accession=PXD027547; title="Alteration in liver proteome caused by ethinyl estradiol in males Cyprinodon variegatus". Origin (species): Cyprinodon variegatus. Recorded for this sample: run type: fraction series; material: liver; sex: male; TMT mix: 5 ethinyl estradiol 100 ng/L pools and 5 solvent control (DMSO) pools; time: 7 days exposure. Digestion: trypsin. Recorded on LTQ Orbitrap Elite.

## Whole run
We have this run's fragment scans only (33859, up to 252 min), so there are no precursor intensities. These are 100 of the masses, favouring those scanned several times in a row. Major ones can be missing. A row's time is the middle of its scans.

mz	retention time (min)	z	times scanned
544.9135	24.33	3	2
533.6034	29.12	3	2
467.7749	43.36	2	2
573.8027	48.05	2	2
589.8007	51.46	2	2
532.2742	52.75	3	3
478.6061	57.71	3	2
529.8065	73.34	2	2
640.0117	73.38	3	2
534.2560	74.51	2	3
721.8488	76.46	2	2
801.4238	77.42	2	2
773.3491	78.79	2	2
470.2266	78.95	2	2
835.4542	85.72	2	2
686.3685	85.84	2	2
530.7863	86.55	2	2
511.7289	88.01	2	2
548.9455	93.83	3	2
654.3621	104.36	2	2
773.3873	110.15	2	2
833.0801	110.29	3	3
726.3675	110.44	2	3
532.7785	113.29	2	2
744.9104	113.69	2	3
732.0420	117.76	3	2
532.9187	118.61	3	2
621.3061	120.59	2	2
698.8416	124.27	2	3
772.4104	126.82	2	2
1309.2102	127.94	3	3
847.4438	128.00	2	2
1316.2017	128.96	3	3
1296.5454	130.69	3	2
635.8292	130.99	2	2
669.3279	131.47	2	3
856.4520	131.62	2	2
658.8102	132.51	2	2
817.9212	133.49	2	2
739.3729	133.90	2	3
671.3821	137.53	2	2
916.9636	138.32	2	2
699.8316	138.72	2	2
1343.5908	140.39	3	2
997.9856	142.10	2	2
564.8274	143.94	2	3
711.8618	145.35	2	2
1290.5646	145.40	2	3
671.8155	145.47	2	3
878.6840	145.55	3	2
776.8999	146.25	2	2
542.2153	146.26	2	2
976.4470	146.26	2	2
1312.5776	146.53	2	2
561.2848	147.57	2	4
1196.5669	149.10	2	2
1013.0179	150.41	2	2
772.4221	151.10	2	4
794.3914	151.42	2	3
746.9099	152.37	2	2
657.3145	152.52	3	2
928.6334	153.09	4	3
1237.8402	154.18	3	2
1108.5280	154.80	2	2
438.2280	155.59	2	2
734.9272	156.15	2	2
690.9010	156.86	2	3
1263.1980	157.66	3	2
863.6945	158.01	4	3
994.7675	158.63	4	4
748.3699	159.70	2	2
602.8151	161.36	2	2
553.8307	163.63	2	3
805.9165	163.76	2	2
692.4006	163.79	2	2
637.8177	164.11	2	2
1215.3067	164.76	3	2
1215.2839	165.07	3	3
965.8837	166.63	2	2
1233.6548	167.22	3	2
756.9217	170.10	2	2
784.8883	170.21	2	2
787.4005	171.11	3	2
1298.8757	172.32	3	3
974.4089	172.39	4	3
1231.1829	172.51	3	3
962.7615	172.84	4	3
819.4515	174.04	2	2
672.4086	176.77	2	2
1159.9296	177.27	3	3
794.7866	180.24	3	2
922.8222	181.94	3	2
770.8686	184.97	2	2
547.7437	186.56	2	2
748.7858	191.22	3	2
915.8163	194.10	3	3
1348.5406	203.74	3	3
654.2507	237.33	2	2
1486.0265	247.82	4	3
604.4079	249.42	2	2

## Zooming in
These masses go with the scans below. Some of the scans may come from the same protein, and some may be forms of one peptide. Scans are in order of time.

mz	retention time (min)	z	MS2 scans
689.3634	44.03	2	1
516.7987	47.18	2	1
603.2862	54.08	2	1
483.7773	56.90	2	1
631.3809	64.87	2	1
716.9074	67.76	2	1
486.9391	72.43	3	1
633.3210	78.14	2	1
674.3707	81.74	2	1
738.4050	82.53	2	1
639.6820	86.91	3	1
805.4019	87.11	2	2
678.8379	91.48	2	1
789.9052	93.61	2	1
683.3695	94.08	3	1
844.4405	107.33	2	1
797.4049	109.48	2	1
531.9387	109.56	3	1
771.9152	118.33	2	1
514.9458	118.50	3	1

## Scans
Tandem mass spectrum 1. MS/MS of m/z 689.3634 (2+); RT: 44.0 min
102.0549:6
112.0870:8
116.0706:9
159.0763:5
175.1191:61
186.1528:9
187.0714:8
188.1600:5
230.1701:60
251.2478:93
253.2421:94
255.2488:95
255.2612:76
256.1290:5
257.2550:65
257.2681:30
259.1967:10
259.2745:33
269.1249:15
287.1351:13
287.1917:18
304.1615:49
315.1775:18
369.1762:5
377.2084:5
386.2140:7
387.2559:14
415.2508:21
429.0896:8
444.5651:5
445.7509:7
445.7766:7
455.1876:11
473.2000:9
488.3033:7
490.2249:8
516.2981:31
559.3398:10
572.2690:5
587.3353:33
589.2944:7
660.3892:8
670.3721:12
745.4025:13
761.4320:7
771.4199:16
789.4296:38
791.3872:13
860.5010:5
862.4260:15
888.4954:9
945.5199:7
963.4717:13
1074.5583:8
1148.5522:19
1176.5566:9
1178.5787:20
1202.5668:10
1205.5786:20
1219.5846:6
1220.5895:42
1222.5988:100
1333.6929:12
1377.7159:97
Fragment matches: 175.1191 is y1; 304.1615 is y2; 490.2249 is y4; 589.2944 is y5; 791.3872 is y7; 862.4260 is y8; 963.4717 is y9; 287.1917 is b1; 415.2508 is b2; 516.2981 is b3; 587.3353 is b4; 789.4296 is b6; 888.4954 is b7; 945.5199 is b8; 1074.5583 is b9; 287.1351 is y2-NH3; 473.2000 is y4-NH3; 572.2690 is y5-NH3; 670.3721 is b5-H2O; 771.4199 is b6-H2O; 259.1967 is a1; 387.2559 is a2; 488.3033 is a3; 559.3398 is a4; 761.4320 is a6; 860.5010 is a7; 1377.7159 is prec; 102.0549 is immonium E; 112.0870 is immonium R-NH3; 230.1701 is intact tag
Ranking: {"[+229.1629]-GQTATTVGEER": "almost certain"}

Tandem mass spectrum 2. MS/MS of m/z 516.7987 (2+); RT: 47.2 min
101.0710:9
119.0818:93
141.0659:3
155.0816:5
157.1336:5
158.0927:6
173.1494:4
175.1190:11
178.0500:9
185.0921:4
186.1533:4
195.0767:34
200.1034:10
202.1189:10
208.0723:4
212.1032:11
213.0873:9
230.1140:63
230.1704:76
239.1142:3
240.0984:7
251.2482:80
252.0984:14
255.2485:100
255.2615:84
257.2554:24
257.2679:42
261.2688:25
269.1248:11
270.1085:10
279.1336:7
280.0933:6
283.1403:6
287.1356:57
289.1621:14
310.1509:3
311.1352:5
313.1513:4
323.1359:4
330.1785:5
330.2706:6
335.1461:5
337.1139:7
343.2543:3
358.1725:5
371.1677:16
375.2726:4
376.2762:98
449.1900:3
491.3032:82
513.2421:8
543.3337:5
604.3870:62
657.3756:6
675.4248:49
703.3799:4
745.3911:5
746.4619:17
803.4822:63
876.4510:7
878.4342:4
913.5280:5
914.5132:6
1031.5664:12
Fragment matches: 376.2762 is y1; 491.3032 is y2; 604.3870 is y3; 675.4248 is y4; 746.4619 is y5; 803.4822 is y6; 230.1140 is b2; 287.1356 is b3; 358.1725 is b4; 913.5280 is y7-H2O; 914.5132 is y7-NH3; 212.1032 is b2-H2O; 213.0873 is b2-NH3; 269.1248 is b3-H2O; 270.1085 is b3-NH3; 202.1189 is a2; 330.1785 is a4; 200.1034 is int. GAA; 101.0710 is immonium Q; 230.1704 is intact tag
Ranking: {"TQGAALDK[+229.1629]": "almost certain"}

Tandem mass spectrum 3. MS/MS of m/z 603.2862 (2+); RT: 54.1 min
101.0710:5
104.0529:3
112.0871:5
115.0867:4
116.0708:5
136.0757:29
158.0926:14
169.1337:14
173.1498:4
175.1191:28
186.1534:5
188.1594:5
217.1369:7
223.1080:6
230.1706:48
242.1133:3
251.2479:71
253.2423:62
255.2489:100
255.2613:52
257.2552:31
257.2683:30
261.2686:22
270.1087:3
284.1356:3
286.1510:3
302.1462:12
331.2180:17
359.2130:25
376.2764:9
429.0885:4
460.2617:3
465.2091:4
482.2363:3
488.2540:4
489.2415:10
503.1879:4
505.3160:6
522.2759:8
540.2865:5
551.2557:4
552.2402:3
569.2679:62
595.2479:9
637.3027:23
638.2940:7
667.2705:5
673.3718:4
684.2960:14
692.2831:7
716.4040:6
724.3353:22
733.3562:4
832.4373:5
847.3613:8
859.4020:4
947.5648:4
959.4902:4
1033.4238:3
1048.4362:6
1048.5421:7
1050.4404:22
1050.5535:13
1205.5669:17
Fragment matches: 175.1191 is y1; 482.2363 is y4; 569.2679 is y5; 684.2960 is y6; 847.3613 is y7; 359.2130 is b1; 522.2759 is b2; 637.3027 is b3; 724.3353 is b4; 158.0926 is y1-NH3; 302.1462 is y3-NH3; 465.2091 is y4-NH3; 551.2557 is y5-H2O; 552.2402 is y5-NH3; 667.2705 is y6-NH3; 331.2180 is a1; 1205.5669 is prec; 112.0871 is immonium R-NH3; 136.0757 is immonium Y; 230.1706 is intact tag
Ranking: {"[+229.1629]-EYN[+0.9840]SYGSR": "almost certain"}

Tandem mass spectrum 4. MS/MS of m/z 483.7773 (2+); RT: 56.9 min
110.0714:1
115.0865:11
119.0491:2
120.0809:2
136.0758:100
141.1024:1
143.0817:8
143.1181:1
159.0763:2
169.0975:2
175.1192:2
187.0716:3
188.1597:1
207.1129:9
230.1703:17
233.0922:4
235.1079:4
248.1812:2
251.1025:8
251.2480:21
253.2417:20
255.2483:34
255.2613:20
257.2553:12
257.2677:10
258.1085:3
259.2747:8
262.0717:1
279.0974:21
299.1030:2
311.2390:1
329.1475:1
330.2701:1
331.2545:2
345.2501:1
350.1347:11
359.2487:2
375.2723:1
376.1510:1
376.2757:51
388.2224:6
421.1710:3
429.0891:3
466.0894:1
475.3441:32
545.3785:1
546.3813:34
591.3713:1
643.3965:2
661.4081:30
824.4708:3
Fragment matches: 376.2757 is y1; 475.3441 is y2; 546.3813 is y3; 661.4081 is y4; 824.4708 is y5; 143.0817 is b2; 421.1710 is b4; 359.2487 is y1-NH3; 643.3965 is y4-H2O; 115.0865 is a2; 159.0763 is int. DA-CO; 187.0716 is int. DA; 207.1129 is int. AY-CO; 235.1079 is int. AY; 251.1025 is int. YD-CO; 279.0974 is int. YD; 350.1347 is int. AYD; 136.0758 is immonium Y; 230.1703 is intact tag
Ranking: {"AAYDAVK[+229.1629]": "almost certain"}

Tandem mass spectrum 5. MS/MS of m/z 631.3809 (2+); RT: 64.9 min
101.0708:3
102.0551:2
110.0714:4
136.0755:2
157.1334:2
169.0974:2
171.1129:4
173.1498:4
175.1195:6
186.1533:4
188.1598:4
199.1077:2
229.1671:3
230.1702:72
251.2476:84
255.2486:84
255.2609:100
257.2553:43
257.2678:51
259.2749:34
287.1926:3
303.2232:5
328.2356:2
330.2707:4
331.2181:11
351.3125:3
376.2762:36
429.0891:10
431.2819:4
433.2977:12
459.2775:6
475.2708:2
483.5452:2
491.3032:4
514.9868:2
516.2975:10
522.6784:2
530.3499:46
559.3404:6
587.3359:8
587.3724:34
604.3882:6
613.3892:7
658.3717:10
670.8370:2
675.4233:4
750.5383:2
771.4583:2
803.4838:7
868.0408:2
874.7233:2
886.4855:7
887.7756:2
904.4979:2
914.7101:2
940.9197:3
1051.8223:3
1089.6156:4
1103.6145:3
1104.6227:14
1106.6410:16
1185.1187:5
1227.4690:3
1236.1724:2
Relative to scan 2, the neutral mass is about 229.16 Da heavier. Recurring here: scan 2's y1, y2, y3, y4 and y6. Moved by the same mass: that scan's b2 to 459.2775, b3 to 516.2975, b4 to 587.3359.
Fragment matches: 376.2762 is y1; 491.3032 is y2; 604.3882 is y3; 675.4233 is y4; 803.4838 is y6; 331.2181 is b1; 459.2775 is b2; 516.2975 is b3; 587.3359 is b4; 658.3717 is b5; 771.4583 is b6; 886.4855 is b7; 303.2232 is a1; 431.2819 is a2; 559.3404 is a4; 101.0708 is immonium Q; 230.1702 is intact tag
Ranking: {"[+229.1629]-TQGAALDK[+229.1629]": "highly likely"}

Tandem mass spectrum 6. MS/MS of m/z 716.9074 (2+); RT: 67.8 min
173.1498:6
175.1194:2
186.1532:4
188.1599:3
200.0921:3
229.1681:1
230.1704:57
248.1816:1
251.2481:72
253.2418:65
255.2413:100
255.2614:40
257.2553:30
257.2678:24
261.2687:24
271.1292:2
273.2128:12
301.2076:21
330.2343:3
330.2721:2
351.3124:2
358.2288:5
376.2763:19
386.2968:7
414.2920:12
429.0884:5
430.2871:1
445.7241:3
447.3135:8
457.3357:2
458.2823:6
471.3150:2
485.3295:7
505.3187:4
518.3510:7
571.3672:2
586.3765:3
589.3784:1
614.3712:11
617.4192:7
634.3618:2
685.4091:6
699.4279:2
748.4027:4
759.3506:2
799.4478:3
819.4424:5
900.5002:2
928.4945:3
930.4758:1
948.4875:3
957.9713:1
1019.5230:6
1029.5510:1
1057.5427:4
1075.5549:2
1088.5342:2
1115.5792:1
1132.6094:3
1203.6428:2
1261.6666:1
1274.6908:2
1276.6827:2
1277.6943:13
Fragment matches: 376.2763 is y1; 505.3187 is y2; 634.3618 is y3; 748.4027 is y4; 819.4424 is y5; 948.4875 is y6; 1019.5230 is y7; 1132.6094 is y8; 301.2076 is b1; 414.2920 is b2; 485.3295 is b3; 614.3712 is b4; 685.4091 is b5; 799.4478 is b6; 928.4945 is b7; 1057.5427 is b8; 930.4758 is y6-H2O; 1115.5792 is y8-NH3; 273.2128 is a1; 386.2968 is a2; 457.3357 is a3; 586.3765 is a4; 900.5002 is a7; 230.1704 is intact tag
Ranking: {"[+229.1629]-AIAEANEEK[+229.1629]": "almost certain"}

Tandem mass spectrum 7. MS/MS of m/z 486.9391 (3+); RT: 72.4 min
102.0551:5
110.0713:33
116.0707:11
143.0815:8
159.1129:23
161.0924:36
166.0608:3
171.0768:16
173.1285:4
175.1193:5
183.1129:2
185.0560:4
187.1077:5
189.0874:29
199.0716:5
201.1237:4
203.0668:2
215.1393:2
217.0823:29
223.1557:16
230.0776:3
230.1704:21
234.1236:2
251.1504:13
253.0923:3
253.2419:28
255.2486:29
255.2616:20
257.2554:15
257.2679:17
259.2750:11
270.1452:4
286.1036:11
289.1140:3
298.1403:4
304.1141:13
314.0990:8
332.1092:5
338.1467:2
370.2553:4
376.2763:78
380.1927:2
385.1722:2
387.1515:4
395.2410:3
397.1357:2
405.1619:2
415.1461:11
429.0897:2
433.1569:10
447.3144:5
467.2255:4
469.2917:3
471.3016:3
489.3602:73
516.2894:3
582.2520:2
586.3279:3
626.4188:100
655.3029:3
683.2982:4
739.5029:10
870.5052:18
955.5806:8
Fragment matches: 376.2763 is y1; 489.3602 is y2; 626.4188 is y3; 739.5029 is y4; 370.2553 is y4^2+; 955.5806 is y6; 586.3279 is y8^2+; 189.0874 is b2; 469.2917 is y6-H2O^2+; 171.0768 is b2-H2O; 270.1452 is b3-H2O; 161.0924 is a2; 159.1129 is int. SV-CO; 173.1285 is int. VT-CO; 183.1129 is int. VT-H2O; 185.0560 is int. DS-H2O; 187.1077 is int. SV; 199.0716 is int. TD-H2O; 201.1237 is int. VT; 203.0668 is int. DS; 217.0823 is int. TD; 223.1557 is int. IH-CO; 251.1504 is int. IH; 286.1036 is int. TDS-H2O; 304.1141 is int. TDS; 314.0990 is int. DSE-H2O; 332.1092 is int. DSE; 380.1927 is int. EIH; 433.1569 is int. TDSE; 467.2255 is int. SEIH; 102.0551 is immonium E; 110.0713 is immonium H; 230.1704 is intact tag
Ranking: {"TSVTDSEIHIK[+229.1629]": "almost certain"}

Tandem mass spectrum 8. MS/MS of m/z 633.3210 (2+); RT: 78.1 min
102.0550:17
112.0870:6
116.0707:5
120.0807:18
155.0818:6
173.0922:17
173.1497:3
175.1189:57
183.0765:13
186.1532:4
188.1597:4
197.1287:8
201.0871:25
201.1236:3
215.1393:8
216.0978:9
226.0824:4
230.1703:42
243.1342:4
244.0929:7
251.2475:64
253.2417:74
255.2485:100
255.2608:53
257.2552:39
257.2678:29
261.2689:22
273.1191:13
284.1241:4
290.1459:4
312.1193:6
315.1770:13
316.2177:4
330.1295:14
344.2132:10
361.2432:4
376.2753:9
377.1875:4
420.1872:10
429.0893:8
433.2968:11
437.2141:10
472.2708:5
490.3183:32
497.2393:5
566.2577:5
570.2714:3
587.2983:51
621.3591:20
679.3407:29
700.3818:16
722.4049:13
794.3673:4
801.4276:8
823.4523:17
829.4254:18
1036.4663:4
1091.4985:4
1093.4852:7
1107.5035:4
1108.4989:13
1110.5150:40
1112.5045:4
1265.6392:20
Fragment matches: 175.1189 is y1; 290.1459 is y2; 437.2141 is y3; 566.2577 is y4; 679.3407 is y5; 794.3673 is y6; 344.2132 is b1; 472.2708 is b2; 587.2983 is b3; 700.3818 is b4; 829.4254 is b5; 273.1191 is y2-NH3; 420.1872 is y3-NH3; 570.2714 is b3-NH3; 316.2177 is a1; 801.4276 is a5; 1265.6392 is prec; 102.0550 is immonium E; 112.0870 is immonium R-NH3; 120.0807 is immonium F; 230.1703 is intact tag
Ranking: {"[+229.1629]-NQDLEFDR": "almost certain"}

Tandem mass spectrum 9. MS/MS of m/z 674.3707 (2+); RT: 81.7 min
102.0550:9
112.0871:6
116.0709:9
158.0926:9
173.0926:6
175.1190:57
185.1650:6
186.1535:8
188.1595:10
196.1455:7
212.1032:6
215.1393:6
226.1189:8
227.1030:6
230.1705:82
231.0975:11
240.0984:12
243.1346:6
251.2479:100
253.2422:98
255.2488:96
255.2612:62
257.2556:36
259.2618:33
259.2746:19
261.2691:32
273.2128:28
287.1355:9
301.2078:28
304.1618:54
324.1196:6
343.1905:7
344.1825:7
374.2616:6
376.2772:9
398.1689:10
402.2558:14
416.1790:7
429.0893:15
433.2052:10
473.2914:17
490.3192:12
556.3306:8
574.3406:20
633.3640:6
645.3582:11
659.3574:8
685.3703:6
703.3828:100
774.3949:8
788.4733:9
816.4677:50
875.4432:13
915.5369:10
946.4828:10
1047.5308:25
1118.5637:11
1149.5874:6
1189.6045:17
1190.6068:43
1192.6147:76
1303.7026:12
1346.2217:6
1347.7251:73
Fragment matches: 175.1190 is y1; 304.1618 is y2; 433.2052 is y3; 645.3582 is y5; 774.3949 is y6; 875.4432 is y7; 946.4828 is y8; 1047.5308 is y9; 301.2078 is b1; 402.2558 is b2; 473.2914 is b3; 574.3406 is b4; 703.3828 is b5; 816.4677 is b6; 915.5369 is b7; 158.0926 is y1-NH3; 287.1355 is y2-NH3; 416.1790 is y3-NH3; 556.3306 is b4-H2O; 685.3703 is b5-H2O; 273.2128 is a1; 374.2616 is a2; 788.4733 is a6; 1347.7251 is prec; 344.1825 is int. TEL; 102.0550 is immonium E; 112.0871 is immonium R-NH3; 230.1705 is intact tag
Ranking: {"[+229.1629]-ATATELVEER": "almost certain"}

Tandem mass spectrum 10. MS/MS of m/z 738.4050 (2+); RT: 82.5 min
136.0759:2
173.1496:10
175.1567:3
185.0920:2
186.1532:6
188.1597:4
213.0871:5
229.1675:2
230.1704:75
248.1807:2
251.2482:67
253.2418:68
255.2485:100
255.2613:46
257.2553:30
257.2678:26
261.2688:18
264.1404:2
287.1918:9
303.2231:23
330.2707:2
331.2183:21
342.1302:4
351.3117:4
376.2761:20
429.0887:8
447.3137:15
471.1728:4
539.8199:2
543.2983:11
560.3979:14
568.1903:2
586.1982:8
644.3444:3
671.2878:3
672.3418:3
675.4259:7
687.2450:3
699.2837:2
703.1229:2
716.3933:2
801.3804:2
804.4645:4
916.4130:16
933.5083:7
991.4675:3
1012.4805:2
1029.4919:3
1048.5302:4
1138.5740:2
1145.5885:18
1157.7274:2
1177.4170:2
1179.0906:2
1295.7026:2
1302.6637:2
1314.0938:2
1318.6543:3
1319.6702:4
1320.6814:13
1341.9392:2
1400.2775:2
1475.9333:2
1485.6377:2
Fragment matches: 376.2761 is y1; 447.3137 is y2; 560.3979 is y3; 675.4259 is y4; 804.4645 is y5; 933.5083 is y6; 1048.5302 is y7; 1145.5885 is y8; 331.2183 is b1; 543.2983 is b3; 672.3418 is b4; 801.3804 is b5; 916.4130 is b6; 1029.4919 is b7; 303.2231 is a1; 644.3444 is a4; 342.1302 is int. PDE; 471.1728 is int. PDEE; 586.1982 is int. PDEED; 699.2837 is int. PDEEDL; 230.1704 is intact tag
Ranking: {"[+229.1629]-TPDEEDLAK[+229.1629]": "almost certain"}

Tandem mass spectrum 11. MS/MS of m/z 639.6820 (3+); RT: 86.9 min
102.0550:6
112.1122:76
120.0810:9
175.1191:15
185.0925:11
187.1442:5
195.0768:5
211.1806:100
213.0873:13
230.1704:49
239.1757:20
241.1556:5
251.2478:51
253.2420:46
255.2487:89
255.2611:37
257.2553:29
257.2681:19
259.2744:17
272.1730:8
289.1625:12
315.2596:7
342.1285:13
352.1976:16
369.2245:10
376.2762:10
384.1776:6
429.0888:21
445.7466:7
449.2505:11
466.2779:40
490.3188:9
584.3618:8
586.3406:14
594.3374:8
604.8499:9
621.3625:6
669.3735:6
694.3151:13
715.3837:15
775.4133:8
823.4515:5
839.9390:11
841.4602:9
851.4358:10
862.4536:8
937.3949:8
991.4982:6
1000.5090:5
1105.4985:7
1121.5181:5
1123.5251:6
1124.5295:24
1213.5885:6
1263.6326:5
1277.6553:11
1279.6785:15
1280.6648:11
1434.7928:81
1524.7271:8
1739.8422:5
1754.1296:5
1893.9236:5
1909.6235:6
Fragment matches: none
Ranking: no reliable match

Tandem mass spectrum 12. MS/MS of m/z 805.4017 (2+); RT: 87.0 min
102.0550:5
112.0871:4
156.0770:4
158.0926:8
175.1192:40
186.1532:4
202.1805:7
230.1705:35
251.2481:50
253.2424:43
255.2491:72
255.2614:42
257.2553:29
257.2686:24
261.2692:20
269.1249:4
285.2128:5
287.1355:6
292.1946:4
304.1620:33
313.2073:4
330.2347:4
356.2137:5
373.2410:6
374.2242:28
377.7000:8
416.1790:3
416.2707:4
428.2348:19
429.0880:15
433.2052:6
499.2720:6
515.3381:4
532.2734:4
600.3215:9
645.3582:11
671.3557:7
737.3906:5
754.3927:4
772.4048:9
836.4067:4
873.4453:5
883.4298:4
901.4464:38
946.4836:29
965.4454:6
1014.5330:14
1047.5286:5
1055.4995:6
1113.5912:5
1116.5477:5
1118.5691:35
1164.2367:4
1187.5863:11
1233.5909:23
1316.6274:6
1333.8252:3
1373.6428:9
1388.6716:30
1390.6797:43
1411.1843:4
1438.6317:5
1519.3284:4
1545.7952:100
Relative to scan 9, the neutral mass is about 262.06 Da heavier. The peaks in common include scan 9's y1, y2, y3, y5, y8 and y9. Moved by the same mass: scan 9's b4 to 836.4067 (b6 here), b5 to 965.4454 (b7 here).
Fragment matches: 175.1192 is y1; 304.1620 is y2; 433.2052 is y3; 532.2734 is y4; 645.3582 is y5; 946.4836 is y8; 1047.5286 is y9; 1118.5691 is y10; 1233.5909 is y11; 836.4067 is b6; 965.4454 is b7; 158.0926 is y1-NH3; 287.1355 is y2-NH3; 416.1790 is y3-NH3; 428.2348 is b2-CH4SO; 499.2720 is b3-CH4SO; 600.3215 is b4-CH4SO; 671.3557 is b5-CH4SO; 772.4048 is b6-CH4SO; 901.4464 is b7-CH4SO; 1014.5330 is b8-CH4SO; 102.0550 is immonium E; 112.0871 is immonium R-NH3; 230.1705 is intact tag
Ranking: {"[+229.1629]-M[+15.9949]DATATELVEER": "almost certain"}

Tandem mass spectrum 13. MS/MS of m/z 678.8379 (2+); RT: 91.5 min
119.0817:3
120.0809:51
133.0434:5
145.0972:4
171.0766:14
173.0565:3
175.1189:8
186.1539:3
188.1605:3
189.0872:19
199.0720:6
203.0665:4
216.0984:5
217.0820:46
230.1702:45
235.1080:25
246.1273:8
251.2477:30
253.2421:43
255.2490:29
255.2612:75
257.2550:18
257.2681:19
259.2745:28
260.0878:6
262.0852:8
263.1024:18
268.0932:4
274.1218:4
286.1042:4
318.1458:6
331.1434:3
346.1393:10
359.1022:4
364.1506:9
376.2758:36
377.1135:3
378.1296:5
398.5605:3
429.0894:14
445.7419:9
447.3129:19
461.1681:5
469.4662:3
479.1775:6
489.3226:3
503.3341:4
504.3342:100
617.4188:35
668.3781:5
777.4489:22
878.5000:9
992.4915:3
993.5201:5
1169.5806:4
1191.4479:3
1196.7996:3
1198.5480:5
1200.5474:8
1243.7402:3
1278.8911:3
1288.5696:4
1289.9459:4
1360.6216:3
Fragment matches: 376.2758 is y1; 447.3129 is y2; 504.3342 is y3; 617.4188 is y4; 777.4489 is y5; 878.5000 is y6; 993.5201 is y7; 217.0820 is b2; 364.1506 is b3; 479.1775 is b4; 199.0720 is b2-H2O; 346.1393 is b3-H2O; 461.1681 is b4-H2O; 189.0872 is a2; 235.1080 is int. DF-CO; 246.1273 is int. C[+57.0215]L-CO; 262.0852 is int. TC[+57.0215]; 263.1024 is int. DF; 274.1218 is int. C[+57.0215]L; 331.1434 is int. C[+57.0215]LG; 359.1022 is int. DTC[+57.0215]-H2O; 377.1135 is int. DTC[+57.0215]; 378.1296 is int. DFD; 120.0809 is immonium F; 133.0434 is immonium C(cam); 230.1702 is intact tag
Ranking: {"TDFDTC[+57.0215]LGAK[+229.1629]": "almost certain"}

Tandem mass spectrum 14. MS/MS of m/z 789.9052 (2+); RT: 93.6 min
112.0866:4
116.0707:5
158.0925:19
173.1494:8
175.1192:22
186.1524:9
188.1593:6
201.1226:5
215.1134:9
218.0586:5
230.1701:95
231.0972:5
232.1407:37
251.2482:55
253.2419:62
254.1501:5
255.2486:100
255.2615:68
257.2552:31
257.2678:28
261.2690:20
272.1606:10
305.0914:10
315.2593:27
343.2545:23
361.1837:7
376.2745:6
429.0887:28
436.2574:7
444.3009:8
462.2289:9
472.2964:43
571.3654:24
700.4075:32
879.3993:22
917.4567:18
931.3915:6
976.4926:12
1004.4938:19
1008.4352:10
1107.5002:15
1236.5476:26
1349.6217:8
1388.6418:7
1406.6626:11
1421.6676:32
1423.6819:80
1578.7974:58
Fragment matches: 175.1192 is y1; 232.1407 is y2; 361.1837 is y3; 462.2289 is y4; 879.3993 is y8; 1008.4352 is y9; 1107.5002 is y10; 1236.5476 is y11; 343.2545 is b1; 472.2964 is b2; 571.3654 is b3; 700.4075 is b4; 917.4567 is b6; 1004.4938 is b7; 158.0925 is y1-NH3; 215.1134 is y2-NH3; 315.2593 is a1; 444.3009 is a2; 976.4926 is a7; 1578.7974 is prec; 305.0914 is int. C[+57.0215]GS; 112.0866 is immonium R-NH3; 230.1701 is intact tag
Ranking: {"[+229.1629]-IEVEC[+57.0215]GSITEGR": "almost certain"}

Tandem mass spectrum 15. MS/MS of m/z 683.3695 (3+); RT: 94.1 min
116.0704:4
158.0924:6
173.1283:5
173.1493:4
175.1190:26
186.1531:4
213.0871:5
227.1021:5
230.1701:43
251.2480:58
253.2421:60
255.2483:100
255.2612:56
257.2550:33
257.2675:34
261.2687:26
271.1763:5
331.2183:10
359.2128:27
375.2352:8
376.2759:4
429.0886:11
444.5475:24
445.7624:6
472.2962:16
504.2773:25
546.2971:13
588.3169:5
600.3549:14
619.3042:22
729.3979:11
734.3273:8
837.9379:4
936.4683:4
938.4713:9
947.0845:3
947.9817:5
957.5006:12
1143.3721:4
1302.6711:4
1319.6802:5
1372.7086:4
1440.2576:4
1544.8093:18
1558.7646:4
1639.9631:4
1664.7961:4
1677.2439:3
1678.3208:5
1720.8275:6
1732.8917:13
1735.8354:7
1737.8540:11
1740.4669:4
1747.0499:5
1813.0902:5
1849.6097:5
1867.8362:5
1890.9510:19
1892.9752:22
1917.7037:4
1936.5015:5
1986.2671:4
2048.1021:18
Fragment matches: 175.1190 is y1; 375.2352 is y3; 504.2773 is y4; 619.3042 is y5; 734.3273 is y6; 546.2971 is y7^2+; 359.2128 is b1; 472.2962 is b2; 600.3549 is b3; 729.3979 is b4; 957.5006 is b6; 1544.8093 is b9; 158.0924 is y1-NH3; 271.1763 is y2-NH3; 1302.6711 is y9-NH3; 331.2183 is a1; 2048.1021 is prec; 588.3169 is int. DK[+229.1629]D; 230.1701 is intact tag
Ranking: {"[+229.1629]-EIQELDK[+229.1629]DDESLR": "almost certain"}

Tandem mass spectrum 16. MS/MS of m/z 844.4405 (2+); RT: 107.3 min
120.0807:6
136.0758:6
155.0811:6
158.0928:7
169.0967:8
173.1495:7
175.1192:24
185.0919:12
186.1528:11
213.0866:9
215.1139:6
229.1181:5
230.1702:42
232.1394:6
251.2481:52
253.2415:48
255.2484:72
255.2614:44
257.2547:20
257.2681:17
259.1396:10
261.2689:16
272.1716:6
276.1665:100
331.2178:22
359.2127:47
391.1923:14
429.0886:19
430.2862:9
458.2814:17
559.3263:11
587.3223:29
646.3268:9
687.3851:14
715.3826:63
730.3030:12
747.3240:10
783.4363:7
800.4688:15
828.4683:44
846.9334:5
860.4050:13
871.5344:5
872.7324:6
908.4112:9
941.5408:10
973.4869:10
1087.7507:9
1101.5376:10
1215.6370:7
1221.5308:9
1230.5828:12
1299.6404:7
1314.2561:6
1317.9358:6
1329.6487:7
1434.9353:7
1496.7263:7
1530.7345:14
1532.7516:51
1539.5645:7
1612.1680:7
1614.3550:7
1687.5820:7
Fragment matches: 175.1192 is y1; 276.1665 is y2; 391.1923 is y3; 747.3240 is y7; 860.4050 is y8; 973.4869 is y9; 1101.5376 is y10; 1230.5828 is y11; 1329.6487 is y12; 359.2127 is b1; 458.2814 is b2; 587.3223 is b3; 715.3826 is b4; 828.4683 is b5; 941.5408 is b6; 158.0928 is y1-NH3; 259.1396 is y2-NH3; 730.3030 is y7-NH3; 1496.7263 is b12-NH3; 331.2178 is a1; 430.2862 is a2; 559.3263 is a3; 687.3851 is a4; 800.4688 is a5; 155.0811 is int. GP; 185.0919 is int. PS; 229.1181 is int. VE; 230.1702 is intact tag
Ranking: {"[+229.1629]-EVEQLLGPSDDTR": "almost certain"}

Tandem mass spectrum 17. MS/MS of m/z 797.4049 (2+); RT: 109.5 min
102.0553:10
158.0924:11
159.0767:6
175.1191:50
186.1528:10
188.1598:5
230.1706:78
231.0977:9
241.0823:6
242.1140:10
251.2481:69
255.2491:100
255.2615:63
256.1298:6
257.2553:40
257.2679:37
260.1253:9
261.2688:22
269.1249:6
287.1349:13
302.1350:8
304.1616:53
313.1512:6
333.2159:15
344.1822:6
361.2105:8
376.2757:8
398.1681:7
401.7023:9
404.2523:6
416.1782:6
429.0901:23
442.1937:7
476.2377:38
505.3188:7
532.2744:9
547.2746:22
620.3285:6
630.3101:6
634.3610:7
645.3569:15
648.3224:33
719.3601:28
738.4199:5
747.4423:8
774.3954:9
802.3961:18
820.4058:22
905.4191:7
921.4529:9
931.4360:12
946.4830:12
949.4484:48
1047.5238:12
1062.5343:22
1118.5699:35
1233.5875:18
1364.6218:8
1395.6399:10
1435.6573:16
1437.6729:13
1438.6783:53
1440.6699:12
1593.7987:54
Compared with scan 12, the neutral mass is about 15.99 Da lighter. Recurring here: scan 12's y1, y2, y4, y5, y8, y9, y10 and y11. Moved by the same mass: that scan's b6 to 820.4058, b7 to 949.4484.
Fragment matches: 175.1191 is y1; 304.1616 is y2; 532.2744 is y4; 645.3569 is y5; 774.3954 is y6; 946.4830 is y8; 1047.5238 is y9; 1118.5699 is y10; 1233.5875 is y11; 361.2105 is b1; 476.2377 is b2; 547.2746 is b3; 648.3224 is b4; 719.3601 is b5; 820.4058 is b6; 949.4484 is b7; 1062.5343 is b8; 158.0924 is y1-NH3; 287.1349 is y2-NH3; 416.1782 is y3-NH3; 630.3101 is b4-H2O; 802.3961 is b6-H2O; 931.4360 is b7-H2O; 333.2159 is a1; 620.3285 is a4; 921.4529 is a7; 1593.7987 is prec; 302.1350 is int. ATE; 344.1822 is int. TEL; 102.0553 is immonium E; 230.1706 is intact tag
Ranking: {"[+229.1629]-MDATATELVEER": "almost certain"}

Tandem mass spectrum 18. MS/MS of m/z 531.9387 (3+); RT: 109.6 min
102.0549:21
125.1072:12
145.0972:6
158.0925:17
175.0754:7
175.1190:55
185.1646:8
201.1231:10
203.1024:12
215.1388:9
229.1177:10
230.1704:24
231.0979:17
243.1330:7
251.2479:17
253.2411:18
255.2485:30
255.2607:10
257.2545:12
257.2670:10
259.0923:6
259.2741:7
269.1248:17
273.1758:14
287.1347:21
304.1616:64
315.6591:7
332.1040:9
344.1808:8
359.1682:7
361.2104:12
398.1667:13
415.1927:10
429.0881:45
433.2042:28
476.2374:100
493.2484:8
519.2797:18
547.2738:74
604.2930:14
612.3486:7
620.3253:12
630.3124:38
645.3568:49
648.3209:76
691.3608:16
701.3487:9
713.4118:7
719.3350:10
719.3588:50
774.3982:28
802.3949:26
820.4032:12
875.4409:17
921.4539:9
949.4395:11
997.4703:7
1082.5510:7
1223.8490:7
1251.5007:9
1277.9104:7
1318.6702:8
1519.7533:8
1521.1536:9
The same neutral mass as scan 17, at another charge and at about the same time. Recurring here: that scan's b3, b4, b5, b6, y1, y2, y5 and y6.
Fragment matches: 175.1190 is y1; 304.1616 is y2; 433.2042 is y3; 645.3568 is y5; 774.3982 is y6; 875.4409 is y7; 361.2104 is b1; 476.2374 is b2; 547.2738 is b3; 648.3209 is b4; 719.3588 is b5; 820.4032 is b6; 158.0925 is y1-NH3; 287.1347 is y2-NH3; 415.1927 is y3-H2O; 630.3124 is b4-H2O; 701.3487 is b5-H2O; 802.3949 is b6-H2O; 519.2797 is a3; 620.3253 is a4; 691.3608 is a5; 201.1231 is int. VE-CO; 203.1024 is int. TE-CO; 215.1388 is int. EL-CO; 229.1177 is int. VE; 231.0979 is int. TE; 243.1330 is int. EL; 259.0923 is int. EE; 344.1808 is int. TEL; 102.0549 is immonium E; 230.1704 is intact tag
Ranking: {"[+229.1629]-MDATATELVEER": "almost certain"}

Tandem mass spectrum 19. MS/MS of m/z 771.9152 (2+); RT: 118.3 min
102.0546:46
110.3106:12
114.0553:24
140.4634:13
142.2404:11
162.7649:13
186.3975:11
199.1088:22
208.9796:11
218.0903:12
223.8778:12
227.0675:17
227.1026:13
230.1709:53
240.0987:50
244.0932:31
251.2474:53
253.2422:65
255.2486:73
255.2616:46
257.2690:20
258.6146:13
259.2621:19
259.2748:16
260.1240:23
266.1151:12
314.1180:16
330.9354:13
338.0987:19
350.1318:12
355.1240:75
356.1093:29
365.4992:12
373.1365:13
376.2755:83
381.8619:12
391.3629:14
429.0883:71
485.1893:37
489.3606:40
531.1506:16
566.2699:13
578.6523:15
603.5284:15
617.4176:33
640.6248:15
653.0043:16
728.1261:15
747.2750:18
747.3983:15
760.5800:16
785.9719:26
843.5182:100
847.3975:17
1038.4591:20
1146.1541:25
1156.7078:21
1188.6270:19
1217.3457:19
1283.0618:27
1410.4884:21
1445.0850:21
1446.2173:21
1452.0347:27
Fragment matches: 376.2755 is y1; 489.3606 is y2; 617.4176 is y3; 843.5182 is y5; 114.0553 is b1; 102.0546 is immonium E; 230.1709 is intact tag
Ranking: {"[+42.0106]-AEQDLTPEQLK[+229.1629]": "almost certain"}

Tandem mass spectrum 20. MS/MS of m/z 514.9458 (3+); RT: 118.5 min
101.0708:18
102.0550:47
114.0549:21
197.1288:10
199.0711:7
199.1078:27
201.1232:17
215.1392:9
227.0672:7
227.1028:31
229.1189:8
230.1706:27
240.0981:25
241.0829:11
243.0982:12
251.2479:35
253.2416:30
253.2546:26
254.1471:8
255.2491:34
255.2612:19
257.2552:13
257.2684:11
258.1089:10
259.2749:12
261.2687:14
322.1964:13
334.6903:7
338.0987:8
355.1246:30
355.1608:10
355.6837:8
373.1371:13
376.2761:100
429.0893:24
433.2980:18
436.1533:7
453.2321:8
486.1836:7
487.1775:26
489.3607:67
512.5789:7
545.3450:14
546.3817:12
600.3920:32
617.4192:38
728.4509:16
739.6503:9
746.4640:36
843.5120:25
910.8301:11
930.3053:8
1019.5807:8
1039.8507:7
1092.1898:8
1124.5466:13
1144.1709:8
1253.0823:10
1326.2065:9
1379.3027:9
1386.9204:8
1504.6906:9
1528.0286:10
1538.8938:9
Same neutral mass as scan 19, in a different charge state and at about the same time. Recurring here: scan 19's b1, y1, y2, y3 and y5.
Fragment matches: 376.2761 is y1; 489.3607 is y2; 617.4192 is y3; 746.4640 is y4; 843.5120 is y5; 114.0549 is b1; 243.0982 is b2; 486.1836 is b4; 600.3920 is y3-NH3; 728.4509 is y4-H2O; 355.1246 is int. EQD-H2O; 355.1608 is int. PEQ; 373.1371 is int. EQD; 101.0708 is immonium Q; 102.0550 is immonium E; 230.1706 is intact tag
Ranking: {"[+42.0106]-AEQDLTPEQLK[+229.1629]": "almost certain"}

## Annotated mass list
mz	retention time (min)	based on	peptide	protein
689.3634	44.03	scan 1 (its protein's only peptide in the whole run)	[+229.1629]-GQTATTVGEER	ETHE1 (rests on one peptide)
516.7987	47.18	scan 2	TQGAALDK[+229.1629]	Malate dehydrogenase (A0A3Q2D570)
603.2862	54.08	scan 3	[+229.1629]-EYN[+0.9840]SYGSR	aconitate hydratase (A0A3Q2DEW0)
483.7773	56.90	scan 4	AAYDAVK[+229.1629]	Malate dehydrogenase (A0A3Q2D570)
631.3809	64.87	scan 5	[+229.1629]-TQGAALDK[+229.1629]	Malate dehydrogenase (A0A3Q2D570)
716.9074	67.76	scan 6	[+229.1629]-AIAEANEEK[+229.1629]	ARHGDIA
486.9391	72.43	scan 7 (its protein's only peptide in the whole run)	TSVTDSEIHIK[+229.1629]	Retinol dehydrogenase 7-like (A0A3Q2CP54) (rests on one peptide)
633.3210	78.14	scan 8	[+229.1629]-NQDLEFDR	aconitate hydratase (A0A3Q2DEW0)
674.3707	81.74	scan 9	[+229.1629]-ATATELVEER	Malate dehydrogenase (A0A3Q2D570)
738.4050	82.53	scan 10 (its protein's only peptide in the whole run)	[+229.1629]-TPDEEDLAK[+229.1629]	Signal transducing adaptor molecule (SH3 domain and ITAM motif) 2 (A0A3Q2EGG6) (rests on one peptide)
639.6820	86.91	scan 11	unknown	-
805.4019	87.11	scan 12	[+229.1629]-M[+15.9949]DATATELVEER	Malate dehydrogenase (A0A3Q2D570)
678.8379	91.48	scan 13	TDFDTC[+57.0215]LGAK[+229.1629]	aconitate hydratase (A0A3Q2DEW0)
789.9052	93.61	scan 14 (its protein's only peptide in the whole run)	[+229.1629]-IEVEC[+57.0215]GSITEGR	Nicotinate-nucleotide pyrophosphorylase [carboxylating] (A0A3Q2CLD9) (rests on one peptide)
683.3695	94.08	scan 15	[+229.1629]-EIQELDK[+229.1629]DDESLR	ARHGDIA
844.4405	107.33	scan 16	[+229.1629]-EVEQLLGPSDDTR	U5 small nuclear ribonucleoprotein 200 kDa helicase (A0A3Q2D8B3)
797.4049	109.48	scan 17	[+229.1629]-MDATATELVEER	Malate dehydrogenase (A0A3Q2D570)
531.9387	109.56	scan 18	[+229.1629]-MDATATELVEER	Malate dehydrogenase (A0A3Q2D570)
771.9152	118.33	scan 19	[+42.0106]-AEQDLTPEQLK[+229.1629]	ARHGDIA
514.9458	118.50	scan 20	[+42.0106]-AEQDLTPEQLK[+229.1629]	ARHGDIA

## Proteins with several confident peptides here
- Scans 2, 4, 5, 9, 12, 17 and 18: 4 peptides of Malate dehydrogenase (A0A3Q2D570). These scans cover residues 128-135, 225-231 and 330-341 of its 350 residues.
- Scans 3, 8 and 13: 3 peptides of aconitate hydratase (A0A3Q2DEW0). These scans cover residues 146-153, 391-400 and 672-679 of its 857 residues.
- Scans 6, 15, 19 and 20: 3 peptides of Rho GDP-dissociation inhibitor 1 (ARHGDIA, A0A3Q2D1W6). These scans cover residues 2-21 and 37-49 of its 205 residues.